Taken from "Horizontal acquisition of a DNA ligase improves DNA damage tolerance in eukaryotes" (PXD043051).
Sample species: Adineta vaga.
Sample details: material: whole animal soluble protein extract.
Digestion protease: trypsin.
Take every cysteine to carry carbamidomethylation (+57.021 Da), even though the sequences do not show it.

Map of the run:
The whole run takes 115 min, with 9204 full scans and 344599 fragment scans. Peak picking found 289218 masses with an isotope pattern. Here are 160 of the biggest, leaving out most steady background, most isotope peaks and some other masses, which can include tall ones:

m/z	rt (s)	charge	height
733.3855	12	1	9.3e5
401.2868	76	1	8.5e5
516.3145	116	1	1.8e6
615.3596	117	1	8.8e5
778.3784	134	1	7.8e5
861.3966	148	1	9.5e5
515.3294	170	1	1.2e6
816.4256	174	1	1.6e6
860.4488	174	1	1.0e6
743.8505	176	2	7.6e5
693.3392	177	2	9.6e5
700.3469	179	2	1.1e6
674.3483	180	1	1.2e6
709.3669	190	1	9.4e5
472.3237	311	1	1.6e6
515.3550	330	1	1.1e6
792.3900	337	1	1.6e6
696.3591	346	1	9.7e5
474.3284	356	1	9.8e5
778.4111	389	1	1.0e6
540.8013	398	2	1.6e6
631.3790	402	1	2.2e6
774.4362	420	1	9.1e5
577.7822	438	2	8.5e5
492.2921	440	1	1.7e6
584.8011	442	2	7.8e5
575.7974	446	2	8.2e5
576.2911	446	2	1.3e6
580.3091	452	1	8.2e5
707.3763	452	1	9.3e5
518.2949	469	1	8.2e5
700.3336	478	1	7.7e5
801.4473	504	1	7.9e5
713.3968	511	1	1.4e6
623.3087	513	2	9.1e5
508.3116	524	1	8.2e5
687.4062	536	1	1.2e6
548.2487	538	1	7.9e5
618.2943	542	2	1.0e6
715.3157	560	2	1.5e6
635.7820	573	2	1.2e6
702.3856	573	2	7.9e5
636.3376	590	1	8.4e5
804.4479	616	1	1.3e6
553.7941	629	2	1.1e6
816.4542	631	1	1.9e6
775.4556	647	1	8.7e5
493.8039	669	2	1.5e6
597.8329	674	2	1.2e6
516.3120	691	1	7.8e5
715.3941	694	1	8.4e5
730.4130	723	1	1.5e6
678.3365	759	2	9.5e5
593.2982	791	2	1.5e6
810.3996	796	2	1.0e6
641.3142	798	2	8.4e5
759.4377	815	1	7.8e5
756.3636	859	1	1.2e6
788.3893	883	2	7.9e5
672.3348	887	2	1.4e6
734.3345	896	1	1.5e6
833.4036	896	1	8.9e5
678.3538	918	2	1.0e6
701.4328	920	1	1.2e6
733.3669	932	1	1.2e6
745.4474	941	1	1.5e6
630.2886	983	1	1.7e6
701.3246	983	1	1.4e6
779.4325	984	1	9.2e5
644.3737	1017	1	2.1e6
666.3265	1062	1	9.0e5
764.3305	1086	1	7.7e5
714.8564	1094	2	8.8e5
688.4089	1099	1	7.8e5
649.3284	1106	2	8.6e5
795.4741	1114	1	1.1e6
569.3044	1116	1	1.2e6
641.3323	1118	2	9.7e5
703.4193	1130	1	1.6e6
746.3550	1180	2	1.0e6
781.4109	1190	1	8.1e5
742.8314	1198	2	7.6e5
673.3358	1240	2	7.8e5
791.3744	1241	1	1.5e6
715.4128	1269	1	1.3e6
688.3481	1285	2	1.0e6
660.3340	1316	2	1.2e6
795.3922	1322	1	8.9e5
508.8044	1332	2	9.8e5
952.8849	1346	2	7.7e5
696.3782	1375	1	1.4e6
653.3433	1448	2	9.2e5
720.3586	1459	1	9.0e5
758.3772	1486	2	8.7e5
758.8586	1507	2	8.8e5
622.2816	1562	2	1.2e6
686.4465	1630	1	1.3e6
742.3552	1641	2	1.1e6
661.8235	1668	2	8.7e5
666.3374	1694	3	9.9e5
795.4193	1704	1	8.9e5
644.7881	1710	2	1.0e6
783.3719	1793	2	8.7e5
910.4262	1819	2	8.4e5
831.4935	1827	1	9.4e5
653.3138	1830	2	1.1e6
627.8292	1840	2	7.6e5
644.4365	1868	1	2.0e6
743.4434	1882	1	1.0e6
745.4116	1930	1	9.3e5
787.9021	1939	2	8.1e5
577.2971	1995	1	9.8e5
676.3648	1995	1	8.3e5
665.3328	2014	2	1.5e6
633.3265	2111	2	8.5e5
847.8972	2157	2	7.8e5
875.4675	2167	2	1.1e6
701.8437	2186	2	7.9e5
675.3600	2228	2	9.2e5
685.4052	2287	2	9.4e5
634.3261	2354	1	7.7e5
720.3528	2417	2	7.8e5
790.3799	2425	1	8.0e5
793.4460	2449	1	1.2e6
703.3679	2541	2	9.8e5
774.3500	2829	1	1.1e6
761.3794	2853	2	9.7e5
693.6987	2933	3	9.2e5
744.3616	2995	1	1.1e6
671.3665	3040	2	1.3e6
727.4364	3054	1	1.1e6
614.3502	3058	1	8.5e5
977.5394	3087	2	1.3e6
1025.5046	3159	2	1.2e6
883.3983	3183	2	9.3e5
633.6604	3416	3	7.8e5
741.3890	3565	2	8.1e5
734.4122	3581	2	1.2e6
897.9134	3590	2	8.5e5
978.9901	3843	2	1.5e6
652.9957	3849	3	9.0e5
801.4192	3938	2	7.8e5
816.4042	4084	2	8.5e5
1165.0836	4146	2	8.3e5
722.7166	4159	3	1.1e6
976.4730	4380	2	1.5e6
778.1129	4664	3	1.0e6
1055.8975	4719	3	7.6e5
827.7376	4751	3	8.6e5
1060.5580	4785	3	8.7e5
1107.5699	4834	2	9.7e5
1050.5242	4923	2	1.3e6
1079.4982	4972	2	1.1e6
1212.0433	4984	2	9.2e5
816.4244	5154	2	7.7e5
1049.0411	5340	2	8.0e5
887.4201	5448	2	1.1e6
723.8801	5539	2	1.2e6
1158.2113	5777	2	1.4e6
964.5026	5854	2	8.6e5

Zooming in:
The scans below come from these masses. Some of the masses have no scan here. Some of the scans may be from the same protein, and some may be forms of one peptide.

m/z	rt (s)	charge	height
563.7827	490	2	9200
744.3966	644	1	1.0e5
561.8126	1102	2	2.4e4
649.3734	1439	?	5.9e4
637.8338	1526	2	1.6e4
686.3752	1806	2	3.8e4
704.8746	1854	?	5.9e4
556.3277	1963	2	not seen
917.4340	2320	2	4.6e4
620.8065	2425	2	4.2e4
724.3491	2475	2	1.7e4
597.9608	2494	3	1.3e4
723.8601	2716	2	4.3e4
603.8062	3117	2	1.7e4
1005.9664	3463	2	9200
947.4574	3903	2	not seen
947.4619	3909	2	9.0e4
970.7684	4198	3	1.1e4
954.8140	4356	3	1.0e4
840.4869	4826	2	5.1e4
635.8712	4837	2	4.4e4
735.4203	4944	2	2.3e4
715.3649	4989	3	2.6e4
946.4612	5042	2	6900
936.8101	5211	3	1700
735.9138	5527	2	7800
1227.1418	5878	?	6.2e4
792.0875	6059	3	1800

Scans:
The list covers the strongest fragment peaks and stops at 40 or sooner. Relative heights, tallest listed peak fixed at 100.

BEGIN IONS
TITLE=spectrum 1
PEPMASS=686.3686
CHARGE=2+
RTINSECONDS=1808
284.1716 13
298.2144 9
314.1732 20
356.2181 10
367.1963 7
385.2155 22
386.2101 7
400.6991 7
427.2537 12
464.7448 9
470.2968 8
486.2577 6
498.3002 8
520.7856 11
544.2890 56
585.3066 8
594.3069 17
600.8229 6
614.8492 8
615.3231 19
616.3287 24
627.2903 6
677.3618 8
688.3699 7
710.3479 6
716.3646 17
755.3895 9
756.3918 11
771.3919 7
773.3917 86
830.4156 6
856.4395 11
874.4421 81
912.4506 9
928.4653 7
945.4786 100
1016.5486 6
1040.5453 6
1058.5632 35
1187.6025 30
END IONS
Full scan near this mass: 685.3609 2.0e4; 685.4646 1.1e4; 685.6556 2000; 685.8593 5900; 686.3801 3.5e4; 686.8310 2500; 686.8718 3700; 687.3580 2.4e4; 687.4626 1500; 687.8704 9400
Sequence: AIELATGTAPYHK - 0.99
Source protein: non-specific serine/threonine protein kinase (XAT740_LOCUS56467, A0A816FC75, Adineta ricciae)
Ion assignments: y9 at 945.4786 | y7 at 773.3917 | y8 at 874.4421 | y4 at 544.2890 | y10 at 1058.5632 | y11 at 1187.6025 | b3 at 314.1732 | y5 at 615.3231 | y6 at 716.3646 | y11 2+ at 594.3069 | y2 at 284.1716 | b4 at 427.2537 | y8-H2O at 856.4395 | y10-H2O 2+ at 520.7856 | internal IEL at 356.2181 | y7-H2O at 755.3895 | y11-H2O 2+ at 585.3066 | parent-H2O 2+ at 677.3618 | a5 at 470.2968 | b5 at 498.3002 | y9-NH3 at 928.4653 | y10-H2O at 1040.5453

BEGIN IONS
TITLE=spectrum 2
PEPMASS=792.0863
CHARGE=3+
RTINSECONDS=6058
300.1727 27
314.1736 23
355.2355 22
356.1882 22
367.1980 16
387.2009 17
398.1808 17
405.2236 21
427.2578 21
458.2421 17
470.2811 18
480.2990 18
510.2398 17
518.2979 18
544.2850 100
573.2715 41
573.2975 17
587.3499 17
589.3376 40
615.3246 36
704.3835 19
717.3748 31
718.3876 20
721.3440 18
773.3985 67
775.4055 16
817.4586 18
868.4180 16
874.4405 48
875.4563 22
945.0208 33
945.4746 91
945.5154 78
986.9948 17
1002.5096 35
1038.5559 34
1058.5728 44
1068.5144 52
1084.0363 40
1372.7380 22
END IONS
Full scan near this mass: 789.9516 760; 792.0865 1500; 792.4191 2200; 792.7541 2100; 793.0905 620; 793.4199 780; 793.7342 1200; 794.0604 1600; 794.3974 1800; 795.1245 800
Relative to scan 1, this peptide measures about 1002.51 Da heavier. The peaks in common include that scan's y4, y5, y7, y8, y9 and y10.
Sequence: ADIWSFGILAIELATGTAPYHK - 0.90
Source protein: non-specific serine/threonine protein kinase (XAT740_LOCUS56467, A0A816FC75, Adineta ricciae)
Ion assignments: y4 at 544.2850 | y9 at 945.4746 | y7 at 773.3985 | y8 at 874.4405 | y10 at 1058.5728 | b5 at 573.2715 | y5 at 615.3246 | y18 2+ at 945.0208 | internal AIE at 314.1736 | internal GILA at 355.2355 | internal LAIE at 427.2578 | y7 2+ at 387.2009 | internal PYH at 398.1808

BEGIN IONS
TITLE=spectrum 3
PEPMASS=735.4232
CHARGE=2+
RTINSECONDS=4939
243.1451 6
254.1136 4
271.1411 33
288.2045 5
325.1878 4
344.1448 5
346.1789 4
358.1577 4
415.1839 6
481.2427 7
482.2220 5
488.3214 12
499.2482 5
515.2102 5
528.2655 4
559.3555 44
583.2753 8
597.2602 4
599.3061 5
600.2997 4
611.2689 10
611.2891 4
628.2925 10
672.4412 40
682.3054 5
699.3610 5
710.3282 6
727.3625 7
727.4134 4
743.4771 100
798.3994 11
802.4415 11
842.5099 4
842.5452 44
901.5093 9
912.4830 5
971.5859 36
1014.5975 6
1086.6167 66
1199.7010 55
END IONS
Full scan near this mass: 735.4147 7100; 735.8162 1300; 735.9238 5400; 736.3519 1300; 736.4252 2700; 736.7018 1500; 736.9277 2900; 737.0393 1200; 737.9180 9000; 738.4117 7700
Sequence: NGVLDEVAIATVLR - 0.99
Source protein: non-specific serine/threonine protein kinase (XAT740_LOCUS56467, A0A816FC75, Adineta ricciae)
Ion assignments: y7 at 743.4771 | y10 at 1086.6167 | y11 at 1199.7010 | y8 at 842.5452 | y5 at 559.3555 | y6 at 672.4412 | y9 at 971.5859 | b3 at 271.1411 | y4 at 488.3214 | b8 at 798.3994 | b6-NH3 at 611.2689 | b6 at 628.2925 | b7 at 727.3625 | b5-H2O at 481.2427 | internal DEVA at 415.1839 | a3 at 243.1451 | b5-NH3 at 482.2220 | y2 at 288.2045 | b5 at 499.2482 | internal DEV at 344.1448 | a6 at 600.2997 | b3-NH3 at 254.1136

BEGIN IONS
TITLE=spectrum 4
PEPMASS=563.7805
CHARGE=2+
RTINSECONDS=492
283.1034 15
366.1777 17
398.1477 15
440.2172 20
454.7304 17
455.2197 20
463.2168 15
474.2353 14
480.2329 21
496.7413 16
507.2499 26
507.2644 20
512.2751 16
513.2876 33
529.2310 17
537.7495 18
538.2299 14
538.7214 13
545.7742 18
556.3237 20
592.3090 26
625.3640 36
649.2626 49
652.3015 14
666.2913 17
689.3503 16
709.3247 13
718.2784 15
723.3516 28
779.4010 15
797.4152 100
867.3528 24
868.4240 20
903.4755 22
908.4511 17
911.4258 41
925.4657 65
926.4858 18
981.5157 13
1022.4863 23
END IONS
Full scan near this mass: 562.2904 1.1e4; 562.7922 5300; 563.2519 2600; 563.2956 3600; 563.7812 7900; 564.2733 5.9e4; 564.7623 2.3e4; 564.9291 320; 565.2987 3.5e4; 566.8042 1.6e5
Sequence: NSQGDLHDIK - 0.99
Source protein: non-specific serine/threonine protein kinase (XAT740_LOCUS56467, A0A816FC75, Adineta ricciae)
Ion assignments: y7 at 797.4152 | y8 at 925.4657 | y5 at 625.3640 | y6-NH3 at 723.3516 | b8 at 867.3528 | y8-NH3 2+ at 454.7304 | y8-NH3 at 908.4511 | y4 at 512.2751 | y7-H2O at 779.4010

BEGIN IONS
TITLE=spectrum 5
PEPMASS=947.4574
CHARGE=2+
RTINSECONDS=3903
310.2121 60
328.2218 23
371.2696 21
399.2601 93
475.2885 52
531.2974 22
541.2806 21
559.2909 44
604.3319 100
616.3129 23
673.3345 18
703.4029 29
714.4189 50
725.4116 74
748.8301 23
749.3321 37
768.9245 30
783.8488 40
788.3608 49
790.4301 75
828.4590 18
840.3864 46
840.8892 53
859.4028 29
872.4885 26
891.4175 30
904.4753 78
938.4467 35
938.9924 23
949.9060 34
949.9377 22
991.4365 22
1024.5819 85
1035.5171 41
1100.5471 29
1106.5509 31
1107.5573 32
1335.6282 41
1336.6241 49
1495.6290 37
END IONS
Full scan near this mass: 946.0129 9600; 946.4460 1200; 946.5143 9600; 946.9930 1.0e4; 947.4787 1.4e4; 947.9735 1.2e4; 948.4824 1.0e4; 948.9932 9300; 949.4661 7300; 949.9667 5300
Sequence: ITLACGGDAMNSVENLTK - 0.75
Ion assignments: y5 at 604.3319 | b4 at 399.2601 | y8 at 904.4753 | y7 at 790.4301 | b3-H2O at 310.2121 | y16 2+ M+1 at 840.8892 | y4 at 475.2885 | y13 M+1 at 1336.6241 | b8 at 788.3608 | y16 2+ at 840.3864 | b5 at 559.2909 | y13 at 1335.6282 | y9 at 1035.5171 | y15 2+ at 783.8488 | parent-H2O 2+ at 938.4467 | y10 M+1 at 1107.5573 | y10 at 1106.5509 | y6 at 703.4029 | b9 at 859.4028 | b3 at 328.2218 | b6 at 616.3129 | a5 at 531.2974 | b5-H2O at 541.2806 | b7 at 673.3345

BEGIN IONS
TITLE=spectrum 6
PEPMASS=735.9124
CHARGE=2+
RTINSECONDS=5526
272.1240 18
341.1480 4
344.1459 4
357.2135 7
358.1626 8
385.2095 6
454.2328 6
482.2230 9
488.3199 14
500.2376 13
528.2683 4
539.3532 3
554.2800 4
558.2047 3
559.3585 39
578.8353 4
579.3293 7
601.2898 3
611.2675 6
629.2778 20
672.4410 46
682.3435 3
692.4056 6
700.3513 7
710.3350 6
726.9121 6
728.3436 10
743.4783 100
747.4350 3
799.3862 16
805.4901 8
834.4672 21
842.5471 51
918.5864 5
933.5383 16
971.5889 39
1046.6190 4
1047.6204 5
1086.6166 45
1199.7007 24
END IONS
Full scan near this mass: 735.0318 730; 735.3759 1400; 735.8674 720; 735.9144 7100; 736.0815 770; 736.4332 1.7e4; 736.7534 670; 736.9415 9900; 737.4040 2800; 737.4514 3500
Compared with scan 3, this peptide measures about 0.98 Da heavier. Shared peaks include scan 3's y4, y5, y6, y7, y8, y9, y10 and y11. Moved by the same mass: that scan's b3 to 272.1240, b5 to 500.2376, b6 to 629.2778, b7 to 728.3436, b8 to 799.3862.
Sequence: N[Deamidated]GVLDEVAIATVLR - 0.98
Source protein: non-specific serine/threonine protein kinase (XAT740_LOCUS56467, A0A816FC75, Adineta ricciae)
Ion assignments: y7 at 743.4783 | y8 at 842.5471 | y6 at 672.4410 | y10 at 1086.6166 | y9 at 971.5889 | y5 at 559.3585 | y11 at 1199.7007 | b6 at 629.2778 | b3 at 272.1240 | b8 at 799.3862 | y4 at 488.3199 | b5 at 500.2376 | b7 at 728.3436 | b5-H2O at 482.2230 | internal LDE at 358.1626 | a4 at 357.2135 | a7 at 700.3513 | b6-H2O at 611.2675 | b4 at 385.2095 | b7-H2O at 710.3350 | parent-H2O 2+ at 726.9121 | internal DEV at 344.1459

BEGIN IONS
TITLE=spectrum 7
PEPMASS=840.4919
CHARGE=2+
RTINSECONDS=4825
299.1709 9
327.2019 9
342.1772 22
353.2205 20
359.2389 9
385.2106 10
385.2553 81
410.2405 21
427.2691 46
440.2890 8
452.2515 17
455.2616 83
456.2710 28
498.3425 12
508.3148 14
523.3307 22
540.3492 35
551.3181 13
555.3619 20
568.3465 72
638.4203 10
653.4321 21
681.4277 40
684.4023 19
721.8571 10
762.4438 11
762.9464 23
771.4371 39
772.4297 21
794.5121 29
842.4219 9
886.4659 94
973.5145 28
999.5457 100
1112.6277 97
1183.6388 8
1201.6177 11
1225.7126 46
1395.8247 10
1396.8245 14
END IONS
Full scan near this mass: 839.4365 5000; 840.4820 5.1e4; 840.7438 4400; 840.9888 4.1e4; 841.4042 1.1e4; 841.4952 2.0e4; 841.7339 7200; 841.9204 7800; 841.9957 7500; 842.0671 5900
Sequence: GVQGLIIIDSEGIPIR - 0.99
Source protein: Dynein light chain roadblock (IZO911_LOCUS6474, A0A813SNA2, Adineta steineri)
Ion assignments: y9 at 999.5457 | y10 at 1112.6277 | y8 at 886.4659 | b5 at 455.2616 | y3 at 385.2553 | b6 at 568.3465 | a5 at 427.2691 | y11 at 1225.7126 | b7 at 681.4277 | y7 at 771.4371 | a6 at 540.3492 | b8 at 794.5121 | b4 at 342.1772 | a7 at 653.4321 | y5 at 555.3619 | y6 at 684.4023 | y13 M+1 at 1396.8245 | b6-NH3 at 551.3181 | y4 at 498.3425 | y14 2+ at 762.4438 | y13 at 1395.8247 | internal QGL at 299.1709

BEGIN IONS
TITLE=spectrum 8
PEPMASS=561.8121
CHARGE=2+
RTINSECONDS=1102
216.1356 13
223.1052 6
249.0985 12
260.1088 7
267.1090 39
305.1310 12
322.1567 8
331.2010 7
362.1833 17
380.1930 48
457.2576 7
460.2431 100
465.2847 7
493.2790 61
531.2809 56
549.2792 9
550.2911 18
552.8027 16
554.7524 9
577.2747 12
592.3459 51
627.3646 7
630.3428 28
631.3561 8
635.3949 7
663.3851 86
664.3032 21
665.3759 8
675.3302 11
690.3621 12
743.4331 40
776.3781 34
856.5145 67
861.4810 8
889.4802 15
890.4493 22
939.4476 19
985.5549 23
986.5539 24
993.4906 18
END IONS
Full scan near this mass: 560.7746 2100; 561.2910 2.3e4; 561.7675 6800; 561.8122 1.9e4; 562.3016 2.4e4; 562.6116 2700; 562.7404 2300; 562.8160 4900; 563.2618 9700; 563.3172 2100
Sequence: HEIIVAPESK - 0.99
Source protein: Dynein light chain roadblock (IZO911_LOCUS6474, A0A813SNA2, Adineta steineri)
Ion assignments: y4 at 460.2431 | b6 at 663.3851 | y8 at 856.5145 | b4 at 493.2790 | y5 at 531.2809 | b5 at 592.3459 | b3 at 380.1930 | y7 at 743.4331 | b2 at 267.1090 | y6 at 630.3428 | y9 M+1 at 986.5539 | y9 at 985.5549 | b3-H2O at 362.1833 | parent-H2O 2+ at 552.8027 | b8 at 889.4802 | y2-H2O at 216.1356 | b2-H2O at 249.0985 | a8 at 861.4810 | a4 at 465.2847

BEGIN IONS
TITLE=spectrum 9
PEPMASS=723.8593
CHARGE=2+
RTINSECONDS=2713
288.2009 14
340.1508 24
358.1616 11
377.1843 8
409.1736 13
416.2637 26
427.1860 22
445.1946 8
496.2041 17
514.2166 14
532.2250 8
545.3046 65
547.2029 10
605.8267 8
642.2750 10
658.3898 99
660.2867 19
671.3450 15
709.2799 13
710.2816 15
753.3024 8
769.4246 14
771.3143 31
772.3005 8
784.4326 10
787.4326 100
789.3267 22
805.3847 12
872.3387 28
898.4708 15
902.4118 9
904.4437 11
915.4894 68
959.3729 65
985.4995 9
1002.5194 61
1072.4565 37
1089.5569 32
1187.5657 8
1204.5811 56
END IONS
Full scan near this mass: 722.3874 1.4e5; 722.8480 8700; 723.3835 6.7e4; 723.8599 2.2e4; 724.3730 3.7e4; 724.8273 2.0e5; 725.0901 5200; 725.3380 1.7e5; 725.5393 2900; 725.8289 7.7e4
Sequence: EIDSSQELEQLR - 0.99
Source protein: Dynein light chain roadblock (IZO911_LOCUS6474, A0A813SNA2, Adineta steineri)
Ion assignments: y6 at 787.4326 | y5 at 658.3898 | y7 at 915.4894 | y4 at 545.3046 | y8 at 1002.5194 | y10 at 1204.5811 | y9 at 1089.5569 | b7-H2O at 771.3143 | y3 at 416.2637 | b3-H2O at 340.1508 | b7 at 789.3267 | b4-H2O at 427.1860 | b6 at 660.2867 | y7-NH3 at 898.4708 | y2 at 288.2009 | y6-H2O at 769.4246 | b5-H2O at 514.2166 | b3 at 358.1616 | b6-H2O at 642.2750 | b8 at 902.4118 | y8-NH3 at 985.4995 | y10-NH3 at 1187.5657 | b7-NH3 at 772.3005 | b4 at 445.1946 | b5 at 532.2250

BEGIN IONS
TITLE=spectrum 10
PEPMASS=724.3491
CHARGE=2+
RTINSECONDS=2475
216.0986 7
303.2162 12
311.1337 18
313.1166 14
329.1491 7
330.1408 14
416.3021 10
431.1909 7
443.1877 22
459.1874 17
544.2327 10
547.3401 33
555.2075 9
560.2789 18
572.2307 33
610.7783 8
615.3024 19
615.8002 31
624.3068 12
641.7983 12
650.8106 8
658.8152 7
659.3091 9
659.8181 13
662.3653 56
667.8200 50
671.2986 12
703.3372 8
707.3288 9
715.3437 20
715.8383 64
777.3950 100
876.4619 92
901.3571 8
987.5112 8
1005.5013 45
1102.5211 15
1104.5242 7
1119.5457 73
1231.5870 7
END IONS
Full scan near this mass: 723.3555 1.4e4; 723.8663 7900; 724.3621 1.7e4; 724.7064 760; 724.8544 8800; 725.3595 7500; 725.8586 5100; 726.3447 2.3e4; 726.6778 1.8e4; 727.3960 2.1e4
Sequence: [Acetyl]-ASQNEVDDMIKR - 0.99
Source protein: Dynein light chain roadblock (IZO911_LOCUS6474, A0A813SNA2, Adineta steineri)
Ion assignments: y6 at 777.3950 | y7 at 876.4619 | y9 at 1119.5457 | parent-NH3 2+ at 715.8383 | y5 at 662.3653 | y11 2+ at 667.8200 | y8 at 1005.5013 | y4 at 547.3401 | b5 at 572.2307 | y10-NH3 2+ at 615.8002 | b4 at 443.1877 | parent-H2O 2+ at 715.3437 | y10-H2O 2+ at 615.3024 | y9 2+ at 560.2789 | b3-H2O at 311.1337 | internal SQNE at 459.1874 | y9-NH3 at 1102.5211 | internal SQN at 330.1408 | b6 at 671.2986 | y10 2+ at 624.3068 | y2 at 303.2162 | a5 at 544.2327 | y3 at 416.3021 | y11-NH3 2+ at 659.3091 | b5-NH3 at 555.2075 | b8 at 901.3571 | y11-H2O 2+ at 658.8152 | internal SQ at 216.0986 | b3 at 329.1491

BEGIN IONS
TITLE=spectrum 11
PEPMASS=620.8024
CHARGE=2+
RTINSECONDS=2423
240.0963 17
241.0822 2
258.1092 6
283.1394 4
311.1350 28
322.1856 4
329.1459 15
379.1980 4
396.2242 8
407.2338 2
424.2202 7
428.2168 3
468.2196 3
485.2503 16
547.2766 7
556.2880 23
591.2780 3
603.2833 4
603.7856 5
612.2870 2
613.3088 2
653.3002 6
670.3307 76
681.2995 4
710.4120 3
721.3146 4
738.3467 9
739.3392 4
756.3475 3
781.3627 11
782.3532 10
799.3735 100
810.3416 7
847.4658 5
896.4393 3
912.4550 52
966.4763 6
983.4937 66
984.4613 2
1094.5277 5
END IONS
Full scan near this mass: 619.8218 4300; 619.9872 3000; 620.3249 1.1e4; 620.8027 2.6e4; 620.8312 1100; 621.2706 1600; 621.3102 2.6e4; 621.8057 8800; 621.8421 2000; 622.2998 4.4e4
Sequence: EQALENAYFR - 0.75
Ion assignments: y6 at 799.3735 | y5 at 670.3307 | y8 at 983.4937 | y7 at 912.4550 | b3-H2O at 311.1350 | y4 at 556.2880 | b2-H2O at 240.0963 | y3 at 485.2503 | b3 at 329.1459 | y6-H2O at 781.3627 | y6-NH3 at 782.3532 | b7-H2O at 738.3467 | b4-H2O at 424.2202 | y9-H2O 2+ at 547.2766 | y8-NH3 at 966.4763 | b2 at 258.1092 | y5-NH3 at 653.3002 | y9-NH3 at 1094.5277 | y2 at 322.1856 | y3-NH3 at 468.2196 | b7 at 756.3475 | internal ALEN at 428.2168 | b2-NH3 at 241.0822 | parent-NH3 2+ at 612.2870

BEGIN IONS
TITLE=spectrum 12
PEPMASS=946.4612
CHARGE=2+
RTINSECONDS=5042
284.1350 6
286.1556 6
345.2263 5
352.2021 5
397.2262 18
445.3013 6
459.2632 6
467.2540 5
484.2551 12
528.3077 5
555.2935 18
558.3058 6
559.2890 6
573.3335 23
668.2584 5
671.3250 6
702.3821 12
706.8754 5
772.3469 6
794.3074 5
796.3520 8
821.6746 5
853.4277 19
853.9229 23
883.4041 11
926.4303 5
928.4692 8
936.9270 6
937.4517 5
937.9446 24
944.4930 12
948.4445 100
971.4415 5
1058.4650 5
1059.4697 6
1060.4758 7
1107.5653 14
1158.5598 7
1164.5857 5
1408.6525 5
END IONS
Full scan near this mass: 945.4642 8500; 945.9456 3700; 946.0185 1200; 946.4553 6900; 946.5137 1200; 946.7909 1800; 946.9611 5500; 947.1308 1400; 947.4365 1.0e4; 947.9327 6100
Sequence: WPISADDYELEEVIGR - 0.99
Source protein: non-specific serine/threonine protein kinase (XAT740_LOCUS56467, A0A816FC75, Adineta ricciae)
Ion assignments: parent-NH3 2+ at 937.9446 | y5 at 573.3335 | y15 2+ M+1 at 853.9229 | y15 2+ at 853.4277 | b3 at 397.2262 | b5 at 555.2935 | y9 at 1107.5653 | y8 at 944.4930 | b4 at 484.2551 | y6 at 702.3821 | b2 at 284.1350 | y3 at 345.2263 | parent-H2O 2+ at 937.4517 | y12 at 1408.6525

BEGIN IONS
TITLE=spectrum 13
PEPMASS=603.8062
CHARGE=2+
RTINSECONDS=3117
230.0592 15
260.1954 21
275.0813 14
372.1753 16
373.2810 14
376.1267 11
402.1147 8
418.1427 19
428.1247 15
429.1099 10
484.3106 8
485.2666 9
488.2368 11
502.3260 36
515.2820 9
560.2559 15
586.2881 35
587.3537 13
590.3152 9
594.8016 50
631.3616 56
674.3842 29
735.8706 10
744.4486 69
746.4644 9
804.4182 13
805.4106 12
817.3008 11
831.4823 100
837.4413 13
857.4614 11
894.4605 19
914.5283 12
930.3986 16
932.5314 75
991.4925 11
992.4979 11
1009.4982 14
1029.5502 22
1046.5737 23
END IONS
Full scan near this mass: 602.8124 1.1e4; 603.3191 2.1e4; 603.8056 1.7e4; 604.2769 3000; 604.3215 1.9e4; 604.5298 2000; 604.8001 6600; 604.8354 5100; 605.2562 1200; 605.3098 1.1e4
Sequence: CNTSLEELLK - 0.90; or CNTSLEEILK - 0.10
The sequence fits with Ile and with Leu.
Source protein: non-specific serine/threonine protein kinase (XAT740_LOCUS56467, A0A816FC75, Adineta ricciae)
Ion assignments (best match): y7 at 831.4823 | y8 at 932.5314 | y6 at 744.4486 | y5 at 631.3616 | parent-H2O 2+ at 594.8016 | y4 at 502.3260 | y9 at 1046.5737 | y9-NH3 at 1029.5502 | y2 at 260.1954 | b8-NH3 at 930.3986 | internal LEE at 372.1753 | y3 at 373.2810 | b2 at 275.0813 | y8-H2O at 914.5283 | b7-NH3 at 817.3008 | b3 at 376.1267 | y9-NH3 2+ at 515.2820 | y4-H2O at 484.3106

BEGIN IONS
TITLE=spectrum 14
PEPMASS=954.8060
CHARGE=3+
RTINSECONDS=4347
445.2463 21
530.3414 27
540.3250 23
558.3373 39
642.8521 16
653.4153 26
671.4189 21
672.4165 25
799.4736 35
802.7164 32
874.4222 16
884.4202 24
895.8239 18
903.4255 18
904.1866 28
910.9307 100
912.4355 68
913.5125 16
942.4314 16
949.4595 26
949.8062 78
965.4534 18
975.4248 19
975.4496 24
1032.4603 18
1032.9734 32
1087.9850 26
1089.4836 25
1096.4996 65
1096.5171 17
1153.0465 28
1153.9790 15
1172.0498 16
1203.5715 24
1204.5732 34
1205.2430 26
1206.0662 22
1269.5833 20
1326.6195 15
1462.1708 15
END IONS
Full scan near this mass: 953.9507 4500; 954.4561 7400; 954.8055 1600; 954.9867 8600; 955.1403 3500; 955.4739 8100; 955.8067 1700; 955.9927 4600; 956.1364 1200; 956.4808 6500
Sequence: VLIMTLQNEPPTLEVCAEDRDQYK - 0.90
Source protein: non-specific serine/threonine protein kinase (XAT740_LOCUS56467, A0A816FC75, Adineta ricciae)
Ion assignments: y15 2+ at 910.9307 | y18 2+ at 1096.4996 | b5 at 558.3373 | b7 at 799.4736 | b21-NH3 2+ at 1204.5732 | y19 2+ at 1153.0465 | a5 at 530.3414 | y18-NH3 2+ at 1087.9850 | b6-H2O at 653.4153 | y16 2+ at 975.4496 | y20 2+ at 1203.5715 | b5-H2O at 540.3250 | b6 at 671.4189 | y17 2+ at 1032.4603 | b8 at 913.5125

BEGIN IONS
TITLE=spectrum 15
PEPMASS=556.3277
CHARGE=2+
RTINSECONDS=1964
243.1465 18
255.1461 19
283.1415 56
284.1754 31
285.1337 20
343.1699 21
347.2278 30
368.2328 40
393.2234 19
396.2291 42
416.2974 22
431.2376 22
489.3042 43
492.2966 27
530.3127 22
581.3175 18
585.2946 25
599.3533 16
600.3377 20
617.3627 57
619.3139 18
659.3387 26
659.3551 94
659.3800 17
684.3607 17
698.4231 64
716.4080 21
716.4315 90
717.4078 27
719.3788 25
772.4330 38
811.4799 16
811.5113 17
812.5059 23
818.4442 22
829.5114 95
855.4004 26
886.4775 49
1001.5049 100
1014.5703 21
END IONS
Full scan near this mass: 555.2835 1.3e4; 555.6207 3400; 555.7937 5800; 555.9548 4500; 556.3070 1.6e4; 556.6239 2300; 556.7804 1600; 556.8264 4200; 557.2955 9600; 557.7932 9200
Sequence: GAT[Dehydrated]ALVQAATVK - 0.85
Source protein: non-specific serine/threonine protein kinase (XAT740_LOCUS56467, A0A816FC75, Adineta ricciae)
Ion assignments: y8 at 829.5114 | y7 at 716.4315 | y7-H2O at 698.4231 | y6 at 617.3627 | b4 at 283.1415 | y5 at 489.3042 | b5 at 396.2291 | a5 at 368.2328 | y3 at 347.2278 | y10 2+ at 492.2966 | y6-NH3 at 600.3377 | a4 at 255.1461 | y8-H2O at 811.5113 | y6-H2O at 599.3533

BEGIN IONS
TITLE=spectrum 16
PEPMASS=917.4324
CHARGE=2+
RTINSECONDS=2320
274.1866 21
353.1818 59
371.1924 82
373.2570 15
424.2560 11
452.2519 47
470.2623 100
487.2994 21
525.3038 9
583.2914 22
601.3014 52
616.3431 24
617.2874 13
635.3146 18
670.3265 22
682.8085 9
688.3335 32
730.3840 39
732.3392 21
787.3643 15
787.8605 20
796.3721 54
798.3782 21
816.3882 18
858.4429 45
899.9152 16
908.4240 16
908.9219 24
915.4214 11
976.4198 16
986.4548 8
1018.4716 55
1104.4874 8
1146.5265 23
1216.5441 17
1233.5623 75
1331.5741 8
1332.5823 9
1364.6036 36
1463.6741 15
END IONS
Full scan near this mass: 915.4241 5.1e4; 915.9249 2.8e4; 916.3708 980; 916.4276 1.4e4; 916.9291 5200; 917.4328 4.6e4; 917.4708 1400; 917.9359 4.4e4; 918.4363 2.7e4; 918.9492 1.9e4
Sequence: EIQVMSQCQNENVVR - 0.99
Source protein: non-specific serine/threonine protein kinase (XAT740_LOCUS56467, A0A816FC75, Adineta ricciae)
Ion assignments: b4 at 470.2623 | b3 at 371.1924 | y10 at 1233.5623 | b3-H2O at 353.1818 | y8 at 1018.4716 | y13 2+ at 796.3721 | b5 at 601.3014 | b4-H2O at 452.2519 | y7 at 858.4429 | y6 at 730.3840 | y11 at 1364.6036 | b6 at 688.3335 | y5 at 616.3431 | parent-NH3 2+ at 908.9219 | y9 at 1146.5265 | b5-H2O at 583.2914 | b6-H2O at 670.3265 | y2 at 274.1866 | b7-H2O at 798.3782 | y4 at 487.2994 | y12 2+ at 732.3392 | y13-NH3 2+ at 787.8605 | b7 at 816.3882 | y10-NH3 at 1216.5441 | parent-H2O 2+ at 908.4240 | b8 at 976.4198 | y13-H2O 2+ at 787.3643 | y3 at 373.2570 | y12 at 1463.6741 | y10 2+ at 617.2874 | y11 2+ at 682.8085 | b9 at 1104.4874

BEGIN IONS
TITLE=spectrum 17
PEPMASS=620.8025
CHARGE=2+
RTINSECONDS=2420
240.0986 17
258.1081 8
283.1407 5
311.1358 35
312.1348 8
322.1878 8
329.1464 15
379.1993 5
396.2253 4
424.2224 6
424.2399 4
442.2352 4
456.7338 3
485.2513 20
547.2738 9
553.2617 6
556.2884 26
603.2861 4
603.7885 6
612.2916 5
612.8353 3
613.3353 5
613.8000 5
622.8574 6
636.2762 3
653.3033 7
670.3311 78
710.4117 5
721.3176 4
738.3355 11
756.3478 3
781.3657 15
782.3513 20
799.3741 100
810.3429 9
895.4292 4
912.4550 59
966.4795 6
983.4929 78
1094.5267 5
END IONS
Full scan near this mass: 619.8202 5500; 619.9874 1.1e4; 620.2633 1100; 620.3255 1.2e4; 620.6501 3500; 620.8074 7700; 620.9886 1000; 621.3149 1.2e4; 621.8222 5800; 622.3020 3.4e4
Sequence: EQALENAYFR - 0.75
Ion assignments: y6 at 799.3741 | y8 at 983.4929 | y5 at 670.3311 | y7 at 912.4550 | b3-H2O at 311.1358 | y4 at 556.2884 | y6-NH3 at 782.3513 | y3 at 485.2513 | b2-H2O at 240.0986 | b3 at 329.1464 | y6-H2O at 781.3657 | b7-H2O at 738.3355 | y9-H2O 2+ at 547.2738 | y2 at 322.1878 | b2 at 258.1081 | y5-NH3 at 653.3033 | b4-H2O at 424.2224 | b5-H2O at 553.2617 | y8-NH3 at 966.4795 | parent-NH3 2+ at 612.2916 | y9-NH3 at 1094.5267 | y7-NH3 at 895.4292 | b4 at 442.2352 | y7 2+ at 456.7338 | b7 at 756.3478

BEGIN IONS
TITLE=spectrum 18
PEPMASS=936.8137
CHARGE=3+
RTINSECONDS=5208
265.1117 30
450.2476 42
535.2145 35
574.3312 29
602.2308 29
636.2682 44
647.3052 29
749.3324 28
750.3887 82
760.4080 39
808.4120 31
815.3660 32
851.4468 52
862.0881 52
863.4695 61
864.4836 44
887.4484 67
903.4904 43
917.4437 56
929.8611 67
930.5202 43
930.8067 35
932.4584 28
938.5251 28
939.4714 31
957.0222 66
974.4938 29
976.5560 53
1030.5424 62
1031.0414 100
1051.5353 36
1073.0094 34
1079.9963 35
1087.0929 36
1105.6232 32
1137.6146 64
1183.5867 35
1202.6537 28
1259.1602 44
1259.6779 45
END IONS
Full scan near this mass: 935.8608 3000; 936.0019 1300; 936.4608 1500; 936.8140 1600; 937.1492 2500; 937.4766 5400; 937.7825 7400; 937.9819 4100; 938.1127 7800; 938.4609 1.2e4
Sequence: YENQTIFLVSHGDSLQILQTAFQR - 0.90
Source protein: Histidine phosphatase family protein (EDS130_LOCUS543, A0A814QR90, Adineta ricciae)
Ion assignments: y18 2+ M+1 at 1031.0414 | y6 at 750.3887 | y17 2+ at 957.0222 | y20 2+ at 1137.6146 | y18 2+ at 1030.5424 | y7 at 863.4695 | y8 at 976.5560 | b5 at 636.2682 | y3 at 450.2476 | y19 2+ at 1087.0929 | parent-H2O 3+ at 930.8067 | b4 at 535.2145 | b6 at 749.3324

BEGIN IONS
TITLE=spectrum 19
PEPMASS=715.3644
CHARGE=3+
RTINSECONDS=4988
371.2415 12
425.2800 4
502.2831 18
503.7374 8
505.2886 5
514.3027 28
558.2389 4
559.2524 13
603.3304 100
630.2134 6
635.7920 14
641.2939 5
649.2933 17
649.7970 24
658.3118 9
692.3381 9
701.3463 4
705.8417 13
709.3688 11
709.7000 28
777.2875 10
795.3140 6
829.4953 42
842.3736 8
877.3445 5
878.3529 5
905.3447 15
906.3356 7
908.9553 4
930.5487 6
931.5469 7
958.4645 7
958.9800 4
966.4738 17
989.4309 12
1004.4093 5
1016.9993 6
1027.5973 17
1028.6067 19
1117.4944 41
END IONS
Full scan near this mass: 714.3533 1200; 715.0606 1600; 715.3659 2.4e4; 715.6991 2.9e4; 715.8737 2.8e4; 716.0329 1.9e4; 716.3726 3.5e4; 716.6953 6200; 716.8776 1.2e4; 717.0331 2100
Sequence: LVDDFHDFQPTILTMVPR - 0.75
Ion assignments: y5 at 603.3304 | y7 at 829.4953 | b9 at 1117.4944 | y9 2+ at 514.3027 | parent-NH3 3+ at 709.7000 | b11-NH3 2+ at 649.7970 | y9 M+1 at 1028.6067 | y4 at 502.2831 | y9 at 1027.5973 | y16 2+ at 966.4738 | b11-H2O 2+ at 649.2933 | b12-H2O 2+ at 705.8417 | b9 2+ at 559.2524 | b8 at 989.4309 | y3 at 371.2415 | y12 2+ at 709.3688 | b11 2+ at 658.3118 | b7 at 842.3736 | y8 M+1 at 931.5469 | y8 at 930.5487 | y15 2+ at 908.9553 | internal PTIL at 425.2800

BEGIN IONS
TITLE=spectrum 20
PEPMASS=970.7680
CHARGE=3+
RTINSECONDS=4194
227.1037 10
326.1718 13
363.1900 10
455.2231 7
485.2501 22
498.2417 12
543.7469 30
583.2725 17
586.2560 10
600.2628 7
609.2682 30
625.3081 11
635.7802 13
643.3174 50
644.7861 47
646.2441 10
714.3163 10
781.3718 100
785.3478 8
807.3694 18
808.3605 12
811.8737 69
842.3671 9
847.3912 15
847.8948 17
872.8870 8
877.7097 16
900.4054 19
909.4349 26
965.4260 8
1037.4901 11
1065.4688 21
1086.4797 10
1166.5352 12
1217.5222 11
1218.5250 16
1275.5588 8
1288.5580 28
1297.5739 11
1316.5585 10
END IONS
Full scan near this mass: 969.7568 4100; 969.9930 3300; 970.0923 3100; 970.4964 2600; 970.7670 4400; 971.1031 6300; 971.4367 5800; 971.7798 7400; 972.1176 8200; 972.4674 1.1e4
Sequence: HTFVGTPCWMAPEVMEQQPTGYDTK - 0.99
Source protein: a variant or close relative of non-specific serine/threonine protein kinase (XAT740_LOCUS56467, A0A816FC75, Adineta ricciae)
Ion assignments: y7 at 781.3718 | y14 2+ at 811.8737 | b6 at 643.3174 | b11 2+ at 644.7861 | b9 2+ at 543.7469 | b10 2+ at 609.2682 | b11 at 1288.5580 | y8 at 909.4349 | b4 at 485.2501 | b18 2+ at 1065.4688 | b8 at 900.4054 | b14 2+ at 807.3694 | y5 at 583.2725 | y15 2+ M+1 at 847.8948 | b10 M+1 at 1218.5250 | y15 2+ at 847.3912 | b11-H2O 2+ at 635.7802 | internal PEV at 326.1718 | y10 at 1166.5352 | y9 at 1037.4901 | b10 at 1217.5222 | b6-H2O at 625.3081 | y11 at 1297.5739 | b9 at 1086.4797 | internal PE at 227.1037 | y3 at 363.1900 | internal PEVMEQ at 714.3163 | internal PEVME at 586.2560 | internal PCWMA at 646.2441 | b15 2+ at 872.8870 | b10-H2O 2+ at 600.2628 | y8 2+ at 455.2231

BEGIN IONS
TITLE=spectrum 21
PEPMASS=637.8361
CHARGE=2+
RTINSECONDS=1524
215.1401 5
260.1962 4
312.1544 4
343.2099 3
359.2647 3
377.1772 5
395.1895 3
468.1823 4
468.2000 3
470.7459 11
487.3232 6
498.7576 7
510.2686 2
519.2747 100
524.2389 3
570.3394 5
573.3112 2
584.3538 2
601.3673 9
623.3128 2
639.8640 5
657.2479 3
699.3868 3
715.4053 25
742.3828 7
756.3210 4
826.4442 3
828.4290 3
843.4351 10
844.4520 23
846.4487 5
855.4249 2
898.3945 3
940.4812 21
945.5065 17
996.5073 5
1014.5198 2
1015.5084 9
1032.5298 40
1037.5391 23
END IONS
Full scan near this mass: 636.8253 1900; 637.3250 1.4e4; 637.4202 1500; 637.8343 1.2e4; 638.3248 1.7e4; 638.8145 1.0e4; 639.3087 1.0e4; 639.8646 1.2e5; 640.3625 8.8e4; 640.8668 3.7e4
Sequence: unassigned

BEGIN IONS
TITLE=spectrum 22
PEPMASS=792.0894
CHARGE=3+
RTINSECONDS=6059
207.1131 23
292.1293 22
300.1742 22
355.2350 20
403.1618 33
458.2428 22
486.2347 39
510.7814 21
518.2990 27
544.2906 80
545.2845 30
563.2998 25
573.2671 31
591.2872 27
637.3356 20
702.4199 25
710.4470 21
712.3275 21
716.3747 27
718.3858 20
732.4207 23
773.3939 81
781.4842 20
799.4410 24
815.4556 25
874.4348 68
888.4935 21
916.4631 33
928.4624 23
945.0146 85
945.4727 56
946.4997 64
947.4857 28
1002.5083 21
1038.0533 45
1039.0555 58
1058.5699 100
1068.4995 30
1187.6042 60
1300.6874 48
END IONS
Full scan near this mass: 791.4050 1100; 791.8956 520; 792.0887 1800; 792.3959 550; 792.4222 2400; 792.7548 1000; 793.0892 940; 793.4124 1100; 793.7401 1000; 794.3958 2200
The same precursor as scan 2 and at about the same time. The peaks in common include that scan's b5, y4, y7, y8, y9, y10 and y18 2+.
Sequence: ADIWSFGILAIELATGTAPYHK - 0.99
Source protein: non-specific serine/threonine protein kinase (XAT740_LOCUS56467, A0A816FC75, Adineta ricciae)
Ion assignments: y10 at 1058.5699 | y18 2+ at 945.0146 | y7 at 773.3939 | y4 at 544.2906 | y8 at 874.4348 | y11 at 1187.6042 | y9 at 945.4727 | y12 at 1300.6874 | y19 2+ at 1038.0533 | b4 at 486.2347 | b5 at 573.2671 | y6 at 716.3747 | y15 2+ at 799.4410 | y9-NH3 at 928.4624 | a4 at 458.2428 | internal SFG at 292.1293 | internal GILA at 355.2350

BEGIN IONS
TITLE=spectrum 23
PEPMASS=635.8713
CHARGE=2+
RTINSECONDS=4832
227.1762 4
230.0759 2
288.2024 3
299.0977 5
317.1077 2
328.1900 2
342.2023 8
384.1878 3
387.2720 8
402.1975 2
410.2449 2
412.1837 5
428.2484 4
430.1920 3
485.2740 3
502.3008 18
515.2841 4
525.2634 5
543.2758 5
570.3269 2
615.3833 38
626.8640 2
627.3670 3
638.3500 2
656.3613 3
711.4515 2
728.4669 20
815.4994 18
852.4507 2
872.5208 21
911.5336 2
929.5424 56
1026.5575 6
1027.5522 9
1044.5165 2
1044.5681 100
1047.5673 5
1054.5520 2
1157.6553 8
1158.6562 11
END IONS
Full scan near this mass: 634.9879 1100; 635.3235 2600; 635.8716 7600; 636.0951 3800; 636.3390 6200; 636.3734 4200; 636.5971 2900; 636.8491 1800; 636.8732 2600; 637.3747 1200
Sequence: LLDGGSLLDVIR - 0.99
Source protein: non-specific serine/threonine protein kinase (XAT740_LOCUS56467, A0A816FC75, Adineta ricciae)
Ion assignments: y10 at 1044.5681 | y9 at 929.5424 | y5 at 615.3833 | y8 at 872.5208 | y6 at 728.4669 | y7 at 815.4994 | y4 at 502.3008 | y11 M+1 at 1158.6562 | y10-NH3 at 1027.5522 | y3 at 387.2720 | y11 at 1157.6553 | b3 at 342.2023 | y10-H2O at 1026.5575 | b6 at 543.2758 | b6-H2O at 525.2634 | a6 at 515.2841 | y8-NH3 2+ at 428.2484 | b2 at 227.1762 | b7 at 656.3613 | y4-NH3 at 485.2740 | y2 at 288.2024 | parent-H2O 2+ M+1 at 627.3670 | parent-H2O 2+ at 626.8640 | internal DGGS at 317.1077 | internal DGG at 230.0759 | internal LDV at 328.1900 | y11-H2O 2+ at 570.3269 | y9-H2O at 911.5336 | b7-H2O at 638.3500

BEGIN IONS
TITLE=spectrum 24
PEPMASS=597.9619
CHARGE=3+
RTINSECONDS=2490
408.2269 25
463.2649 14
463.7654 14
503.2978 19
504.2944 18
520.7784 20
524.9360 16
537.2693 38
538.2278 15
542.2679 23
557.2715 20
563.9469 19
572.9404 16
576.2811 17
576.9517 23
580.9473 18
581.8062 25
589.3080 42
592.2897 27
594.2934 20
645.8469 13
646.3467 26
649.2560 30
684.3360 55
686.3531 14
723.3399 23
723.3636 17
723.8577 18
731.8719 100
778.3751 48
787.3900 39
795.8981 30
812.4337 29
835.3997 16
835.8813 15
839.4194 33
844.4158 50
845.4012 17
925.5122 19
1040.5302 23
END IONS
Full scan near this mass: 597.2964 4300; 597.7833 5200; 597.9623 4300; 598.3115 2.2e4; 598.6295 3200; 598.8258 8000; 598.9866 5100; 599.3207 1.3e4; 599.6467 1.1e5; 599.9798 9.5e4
Sequence: NSQGDLHDIKFEFNK - 0.99
Source protein: non-specific serine/threonine protein kinase (XAT740_LOCUS56467, A0A816FC75, Adineta ricciae)
Ion assignments: y12 2+ at 731.8719 | y5 at 684.3360 | y9 2+ at 589.3080 | y13-NH3 2+ at 787.3900 | y4 at 537.2693 | y14 2+ at 839.4194 | y13 2+ at 795.8981 | y6 at 812.4337 | parent-NH3 3+ at 592.2897 | y3 at 408.2269 | y8 at 1040.5302 | y8 2+ at 520.7784 | y7 at 925.5122 | y12-NH3 2+ at 723.3636 | internal FEFN at 538.2278 | y7 2+ at 463.2649 | y7 2+ M+1 at 463.7654 | y10 2+ at 645.8469

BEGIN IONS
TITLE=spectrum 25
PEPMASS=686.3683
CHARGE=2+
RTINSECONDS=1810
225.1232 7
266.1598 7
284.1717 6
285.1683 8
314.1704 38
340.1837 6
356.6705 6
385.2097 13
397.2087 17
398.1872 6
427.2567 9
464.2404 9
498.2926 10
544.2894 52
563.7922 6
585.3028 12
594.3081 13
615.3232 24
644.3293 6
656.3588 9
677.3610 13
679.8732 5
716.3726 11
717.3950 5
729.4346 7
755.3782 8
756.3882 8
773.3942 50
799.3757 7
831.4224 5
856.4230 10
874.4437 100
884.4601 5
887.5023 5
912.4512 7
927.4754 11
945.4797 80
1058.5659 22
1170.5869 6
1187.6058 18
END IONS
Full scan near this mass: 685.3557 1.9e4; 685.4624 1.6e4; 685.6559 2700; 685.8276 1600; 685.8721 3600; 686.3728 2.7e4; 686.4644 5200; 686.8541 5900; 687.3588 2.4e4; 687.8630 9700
Same precursor as scan 1 and at about the same time. Recurring here: scan 1's y5, y6, y7, y8, y9, y10, y11 and y11 2+.
Sequence: AIELATGTAPYHK - 0.99
Source protein: non-specific serine/threonine protein kinase (XAT740_LOCUS56467, A0A816FC75, Adineta ricciae)
Ion assignments: y8 at 874.4437 | y9 at 945.4797 | y4 at 544.2894 | y7 at 773.3942 | b3 at 314.1704 | y5 at 615.3232 | y10 at 1058.5659 | y11 at 1187.6058 | y11 2+ at 594.3081 | parent-H2O 2+ at 677.3610 | y11-H2O 2+ at 585.3028 | y6 at 716.3726 | y9-H2O at 927.4754 | b5 at 498.2926 | y8-H2O at 856.4230 | b4 at 427.2567 | b7 at 656.3588 | y9-H2O 2+ at 464.2404 | y7-H2O at 755.3782 | y2-H2O at 266.1598 | y11-NH3 at 1170.5869 | y2 at 284.1717

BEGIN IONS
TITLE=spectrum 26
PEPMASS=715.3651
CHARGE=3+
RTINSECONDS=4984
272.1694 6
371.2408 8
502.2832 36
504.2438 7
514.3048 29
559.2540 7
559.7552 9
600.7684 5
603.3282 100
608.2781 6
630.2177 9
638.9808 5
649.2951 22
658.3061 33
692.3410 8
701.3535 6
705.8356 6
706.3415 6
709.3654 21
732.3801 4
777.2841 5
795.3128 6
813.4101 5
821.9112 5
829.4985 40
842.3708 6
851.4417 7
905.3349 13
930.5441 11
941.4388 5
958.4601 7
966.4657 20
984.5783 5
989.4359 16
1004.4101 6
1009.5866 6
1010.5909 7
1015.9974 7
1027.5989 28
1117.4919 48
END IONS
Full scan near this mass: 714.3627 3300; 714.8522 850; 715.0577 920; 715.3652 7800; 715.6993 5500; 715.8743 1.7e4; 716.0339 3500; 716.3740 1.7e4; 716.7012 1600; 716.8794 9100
Sequence: LVDDFHDFQPTILTMVPR - 0.75
Ion assignments: y5 at 603.3282 | b9 at 1117.4919 | y7 at 829.4985 | y4 at 502.2832 | b11 2+ at 658.3061 | y9 2+ at 514.3048 | y9 at 1027.5989 | b11-H2O 2+ at 649.2951 | y12 2+ at 709.3654 | y16 2+ at 966.4657 | b8 at 989.4359 | y8 at 930.5441 | b9 2+ M+1 at 559.7552 | y3 at 371.2408 | b9 2+ at 559.2540 | y17 2+ at 1015.9974 | y14 2+ at 851.4417 | y9-H2O M+1 at 1010.5909 | b12-NH3 2+ at 706.3415 | y9-H2O at 1009.5866 | b12-H2O 2+ at 705.8356 | y2 at 272.1694 | b7 at 842.3708 | b14 2+ at 821.9112 | b14-NH3 2+ at 813.4101

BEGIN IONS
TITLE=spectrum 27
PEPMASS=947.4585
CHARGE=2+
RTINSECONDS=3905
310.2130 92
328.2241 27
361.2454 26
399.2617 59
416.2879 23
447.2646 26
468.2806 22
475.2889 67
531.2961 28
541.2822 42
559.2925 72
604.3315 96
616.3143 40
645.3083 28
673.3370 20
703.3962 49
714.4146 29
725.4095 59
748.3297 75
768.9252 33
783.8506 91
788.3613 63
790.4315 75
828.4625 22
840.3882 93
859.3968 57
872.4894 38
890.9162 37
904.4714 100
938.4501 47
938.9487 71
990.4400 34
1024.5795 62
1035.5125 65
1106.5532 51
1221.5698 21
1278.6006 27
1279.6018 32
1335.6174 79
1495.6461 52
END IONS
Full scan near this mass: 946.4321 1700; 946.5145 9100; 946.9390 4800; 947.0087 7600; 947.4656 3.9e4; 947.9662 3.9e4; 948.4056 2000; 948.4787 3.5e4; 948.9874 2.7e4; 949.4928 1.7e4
Sequence: ITLACGGDAMNSVENLTK - 0.75
Ion assignments: y8 at 904.4714 | y5 at 604.3315 | y16 2+ at 840.3882 | b3-H2O at 310.2130 | y15 2+ at 783.8506 | y13 at 1335.6174 | y7 at 790.4315 | y14 2+ at 748.3297 | b5 at 559.2925 | parent-NH3 2+ at 938.9487 | y4 at 475.2889 | y9 at 1035.5125 | b8 at 788.3613 | b4 at 399.2617 | b9 at 859.3968 | y14 at 1495.6461 | y10 at 1106.5532 | y6 at 703.3962 | parent-H2O 2+ at 938.4501 | b5-H2O at 541.2822 | b6 at 616.3143 | y17 2+ at 890.9162 | b10 at 990.4400 | y12 M+1 at 1279.6018 | a5 at 531.2961 | b3 at 328.2241 | y12 at 1278.6006 | y3 at 361.2454 | y11 at 1221.5698 | b7 at 673.3370

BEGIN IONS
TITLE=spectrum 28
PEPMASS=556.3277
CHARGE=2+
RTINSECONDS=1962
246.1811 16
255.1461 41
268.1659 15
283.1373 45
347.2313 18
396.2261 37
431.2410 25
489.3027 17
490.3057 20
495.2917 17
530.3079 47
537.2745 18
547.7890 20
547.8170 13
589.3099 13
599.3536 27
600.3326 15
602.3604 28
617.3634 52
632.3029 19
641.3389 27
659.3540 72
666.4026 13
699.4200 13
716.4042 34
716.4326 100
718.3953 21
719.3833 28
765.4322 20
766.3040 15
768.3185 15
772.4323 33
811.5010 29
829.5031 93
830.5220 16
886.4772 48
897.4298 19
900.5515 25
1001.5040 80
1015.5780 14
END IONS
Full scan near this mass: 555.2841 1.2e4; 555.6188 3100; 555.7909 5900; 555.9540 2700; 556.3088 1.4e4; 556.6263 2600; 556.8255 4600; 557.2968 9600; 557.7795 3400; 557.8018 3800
The same precursor as scan 15 and at about the same time. The peaks in common include scan 15's b4, b5, y3, y5, y6, y7 and y8.
Sequence: GAT[Dehydrated]ALVQAATVK - 0.85
Source protein: non-specific serine/threonine protein kinase (XAT740_LOCUS56467, A0A816FC75, Adineta ricciae)
Ion assignments: y7 at 716.4326 | y8 at 829.5031 | y6 at 617.3634 | b4 at 283.1373 | a4 at 255.1461 | b5 at 396.2261 | y8-H2O at 811.5010 | y6-H2O at 599.3536 | y9 at 900.5515 | b9 at 765.4322 | y3 at 347.2313 | b6 at 495.2917 | y5 at 489.3027 | y2 at 246.1811 | internal T[Dehydrated]AL at 268.1659 | y6-NH3 at 600.3326 | parent-NH3 2+ at 547.8170

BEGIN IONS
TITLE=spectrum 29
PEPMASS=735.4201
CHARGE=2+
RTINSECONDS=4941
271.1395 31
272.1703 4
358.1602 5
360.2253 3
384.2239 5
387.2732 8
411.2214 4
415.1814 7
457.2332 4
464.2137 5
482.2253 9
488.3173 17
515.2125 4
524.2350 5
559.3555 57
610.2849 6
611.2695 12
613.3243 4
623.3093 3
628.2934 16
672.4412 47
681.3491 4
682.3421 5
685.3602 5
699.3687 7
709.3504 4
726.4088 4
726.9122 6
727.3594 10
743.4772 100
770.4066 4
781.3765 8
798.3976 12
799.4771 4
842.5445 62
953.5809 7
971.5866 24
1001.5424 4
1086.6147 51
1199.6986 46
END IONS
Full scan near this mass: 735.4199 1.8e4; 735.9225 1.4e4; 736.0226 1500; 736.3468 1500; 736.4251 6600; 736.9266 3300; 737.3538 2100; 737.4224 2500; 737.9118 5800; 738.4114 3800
Same precursor as scan 3 and at about the same time. Recurring here: that scan's y4, y5, y6, y7, y8, y9, y10 and y11.
Sequence: NGVLDEVAIATVLR - 0.99
Source protein: non-specific serine/threonine protein kinase (XAT740_LOCUS56467, A0A816FC75, Adineta ricciae)
Ion assignments: y7 at 743.4772 | y8 at 842.5445 | y5 at 559.3555 | y10 at 1086.6147 | y6 at 672.4412 | y11 at 1199.6986 | b3 at 271.1395 | y9 at 971.5866 | y4 at 488.3173 | b6 at 628.2934 | b8 at 798.3976 | b6-NH3 at 611.2695 | b7 at 727.3594 | b5-NH3 at 482.2253 | b8-NH3 at 781.3765 | y3 at 387.2732 | y9-H2O at 953.5809 | a7 at 699.3687 | internal DEVA at 415.1814 | b6-H2O at 610.2849 | parent-NH3 2+ at 726.9122 | internal LDE at 358.1602 | b4 at 384.2239 | parent-H2O 2+ at 726.4088 | a8 at 770.4066 | b7-H2O at 709.3504

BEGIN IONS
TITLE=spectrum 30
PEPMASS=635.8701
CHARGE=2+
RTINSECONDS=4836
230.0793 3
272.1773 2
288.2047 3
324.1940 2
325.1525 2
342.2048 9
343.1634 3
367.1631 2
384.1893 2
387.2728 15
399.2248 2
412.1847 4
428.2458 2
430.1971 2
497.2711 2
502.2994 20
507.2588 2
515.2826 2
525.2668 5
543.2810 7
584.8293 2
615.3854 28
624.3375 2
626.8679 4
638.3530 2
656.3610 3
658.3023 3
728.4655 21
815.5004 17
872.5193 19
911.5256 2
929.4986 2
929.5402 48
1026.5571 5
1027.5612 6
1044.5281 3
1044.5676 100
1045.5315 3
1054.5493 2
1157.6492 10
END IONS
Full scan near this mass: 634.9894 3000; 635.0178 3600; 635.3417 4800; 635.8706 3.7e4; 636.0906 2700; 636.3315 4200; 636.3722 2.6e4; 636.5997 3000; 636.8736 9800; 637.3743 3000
The same precursor as scan 23 and at about the same time. Recurring here: scan 23's y4, y5, y6, y7, y8, y9, y10 and y11.
Sequence: LLDGGSLLDVIR - 0.99
Source protein: non-specific serine/threonine protein kinase (XAT740_LOCUS56467, A0A816FC75, Adineta ricciae)
Ion assignments: y10 at 1044.5676 | y9 at 929.5402 | y5 at 615.3854 | y6 at 728.4655 | y4 at 502.2994 | y8 at 872.5193 | y7 at 815.5004 | y3 at 387.2728 | y11 at 1157.6492 | b3 at 342.2048 | b6 at 543.2810 | y10-NH3 at 1027.5612 | y10-H2O at 1026.5571 | b6-H2O at 525.2668 | parent-H2O 2+ at 626.8679 | internal LDGG at 343.1634 | b7 at 656.3610 | y2 at 288.2047 | internal DGG at 230.0793 | b7-H2O at 638.3530 | a6 at 515.2826 | b4 at 399.2248 | y9-H2O at 911.5256 | b3-H2O at 324.1940 | y8-NH3 2+ at 428.2458

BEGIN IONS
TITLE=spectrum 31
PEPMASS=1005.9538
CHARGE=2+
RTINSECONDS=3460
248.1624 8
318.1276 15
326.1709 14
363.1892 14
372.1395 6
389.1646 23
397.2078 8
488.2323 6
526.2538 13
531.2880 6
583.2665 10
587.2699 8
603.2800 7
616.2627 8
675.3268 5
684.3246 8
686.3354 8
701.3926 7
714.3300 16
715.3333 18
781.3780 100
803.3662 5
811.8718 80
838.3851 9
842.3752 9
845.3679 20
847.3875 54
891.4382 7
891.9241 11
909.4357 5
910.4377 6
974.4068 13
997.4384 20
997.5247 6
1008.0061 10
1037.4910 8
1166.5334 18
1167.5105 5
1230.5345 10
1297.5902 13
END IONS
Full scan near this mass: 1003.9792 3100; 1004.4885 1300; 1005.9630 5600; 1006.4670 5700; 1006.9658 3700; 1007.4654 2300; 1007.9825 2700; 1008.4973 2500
Relative to scan 20, the neutral mass is about 899.39 Da lighter. Shared peaks include that scan's y5, y7, y8, y9, y10, y11, y14 2+ and y15 2+. Shifted by that mass: scan 20's b10 to 318.1276 (b2 here), b11 to 389.1646 (b3 here).
Sequence: WMAPEVMEQQPTGYDTK - 0.99
Source protein: a variant or close relative of non-specific serine/threonine protein kinase (XAT740_LOCUS56467, A0A816FC75, Adineta ricciae)
Ion assignments: y7 at 781.3780 | y14 2+ at 811.8718 | y15 2+ at 847.3875 | b3 at 389.1646 | b7 at 845.3679 | parent-NH3 2+ at 997.4384 | y10 at 1166.5334 | b6 at 714.3300 | b2 at 318.1276 | y3 at 363.1892 | internal PEV at 326.1709 | b8 at 974.4068 | y4 at 526.2538 | y11 at 1297.5902 | y5 at 583.2665 | b10 at 1230.5345 | y15-H2O 2+ at 838.3851 | internal APEV at 397.2078 | y6 at 684.3246 | y2 at 248.1624 | a6 at 686.3354 | y9 at 1037.4910 | y8-H2O at 891.4382 | y8 M+1 at 910.4377 | y8 at 909.4357 | y14-NH3 2+ at 803.3662

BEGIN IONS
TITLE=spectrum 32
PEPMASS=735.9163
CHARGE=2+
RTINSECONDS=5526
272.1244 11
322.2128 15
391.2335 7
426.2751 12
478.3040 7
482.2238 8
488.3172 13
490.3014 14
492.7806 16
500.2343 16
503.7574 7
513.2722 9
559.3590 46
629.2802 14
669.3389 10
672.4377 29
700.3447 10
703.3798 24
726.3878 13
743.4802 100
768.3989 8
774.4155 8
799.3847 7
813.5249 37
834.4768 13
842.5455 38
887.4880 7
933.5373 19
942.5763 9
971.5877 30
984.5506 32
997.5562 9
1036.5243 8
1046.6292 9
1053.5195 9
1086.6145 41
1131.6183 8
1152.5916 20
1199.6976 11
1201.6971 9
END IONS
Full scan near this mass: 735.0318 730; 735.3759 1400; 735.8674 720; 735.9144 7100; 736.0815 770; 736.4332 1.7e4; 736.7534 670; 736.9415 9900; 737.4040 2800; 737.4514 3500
Same precursor as scan 6 and at about the same time. Shared peaks include that scan's y4, y5, y6, y7, y8, y9, y10 and y11.
Sequence: N[Deamidated]GVLDEVAIATVLR - 0.98
Source protein: non-specific serine/threonine protein kinase (XAT740_LOCUS56467, A0A816FC75, Adineta ricciae)
Ion assignments: y7 at 743.4802 | y5 at 559.3590 | y10 at 1086.6145 | y8 at 842.5455 | y9 at 971.5877 | y6 at 672.4377 | b5 at 500.2343 | b6 at 629.2802 | y4 at 488.3172 | b3 at 272.1244 | y11 at 1199.6976 | b5-H2O at 482.2238 | b8 at 799.3847

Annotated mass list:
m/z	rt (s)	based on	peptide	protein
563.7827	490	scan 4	NSQGDLHDIK	non-specific serine/threonine protein kinase (A0A816FC75)
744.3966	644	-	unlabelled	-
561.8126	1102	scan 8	HEIIVAPESK	Dynein light chain roadblock (A0A813SNA2)
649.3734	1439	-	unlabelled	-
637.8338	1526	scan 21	unlabelled	-
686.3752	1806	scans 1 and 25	AIELATGTAPYHK	non-specific serine/threonine protein kinase (A0A816FC75)
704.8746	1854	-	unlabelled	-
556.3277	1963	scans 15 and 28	GAT[Dehydrated]ALVQAATVK	non-specific serine/threonine protein kinase (A0A816FC75)
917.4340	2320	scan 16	EIQVMSQCQNENVVR	non-specific serine/threonine protein kinase (A0A816FC75)
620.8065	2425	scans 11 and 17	EQALENAYFR (uncertain)	-
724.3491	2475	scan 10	[Acetyl]-ASQNEVDDMIKR	Dynein light chain roadblock (A0A813SNA2)
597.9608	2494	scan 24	NSQGDLHDIKFEFNK	non-specific serine/threonine protein kinase (A0A816FC75)
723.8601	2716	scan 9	EIDSSQELEQLR	Dynein light chain roadblock (A0A813SNA2)
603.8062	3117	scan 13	CNTSLEELLK	non-specific serine/threonine protein kinase (A0A816FC75)
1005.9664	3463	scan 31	WMAPEVMEQQPTGYDTK	a variant or close relative of non-specific serine/threonine protein kinase (A0A816FC75)
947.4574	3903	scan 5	ITLACGGDAMNSVENLTK (uncertain)	-
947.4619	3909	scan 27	ITLACGGDAMNSVENLTK (uncertain)	-
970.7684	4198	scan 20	HTFVGTPCWMAPEVMEQQPTGYDTK	a variant or close relative of non-specific serine/threonine protein kinase (A0A816FC75)
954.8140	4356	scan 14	VLIMTLQNEPPTLEVCAEDRDQYK	non-specific serine/threonine protein kinase (A0A816FC75)
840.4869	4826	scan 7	GVQGLIIIDSEGIPIR	Dynein light chain roadblock (A0A813SNA2)
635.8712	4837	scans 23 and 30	LLDGGSLLDVIR	non-specific serine/threonine protein kinase (A0A816FC75)
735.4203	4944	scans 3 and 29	NGVLDEVAIATVLR	non-specific serine/threonine protein kinase (A0A816FC75)
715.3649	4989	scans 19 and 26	LVDDFHDFQPTILTMVPR (uncertain)	-
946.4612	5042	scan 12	WPISADDYELEEVIGR	non-specific serine/threonine protein kinase (A0A816FC75)
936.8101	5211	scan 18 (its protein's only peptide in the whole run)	YENQTIFLVSHGDSLQILQTAFQR	Histidine phosphatase family protein (A0A814QR90) (rests on one peptide)
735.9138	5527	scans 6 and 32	N[Deamidated]GVLDEVAIATVLR	non-specific serine/threonine protein kinase (A0A816FC75)
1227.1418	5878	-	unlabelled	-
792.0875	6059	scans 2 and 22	ADIWSFGILAIELATGTAPYHK	non-specific serine/threonine protein kinase (A0A816FC75)

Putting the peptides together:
- Scans 1, 2, 3, 4, 6, 12, 13, 14, 15, 16, 20, 22, 23, 24, 25, 28, 29, 30, 31 and 32: 13 peptides of non-specific serine/threonine protein kinase (XAT740_LOCUS56467, A0A816FC75, Adineta ricciae) or of its close relatives.
- Scans 7, 8, 9 and 10: 4 peptides of Dynein light chain roadblock (IZO911_LOCUS6474, A0A813SNA2, Adineta steineri). These scans cover residues 2-13, 19-34, 62-73 and 79-88 of its 100 residues.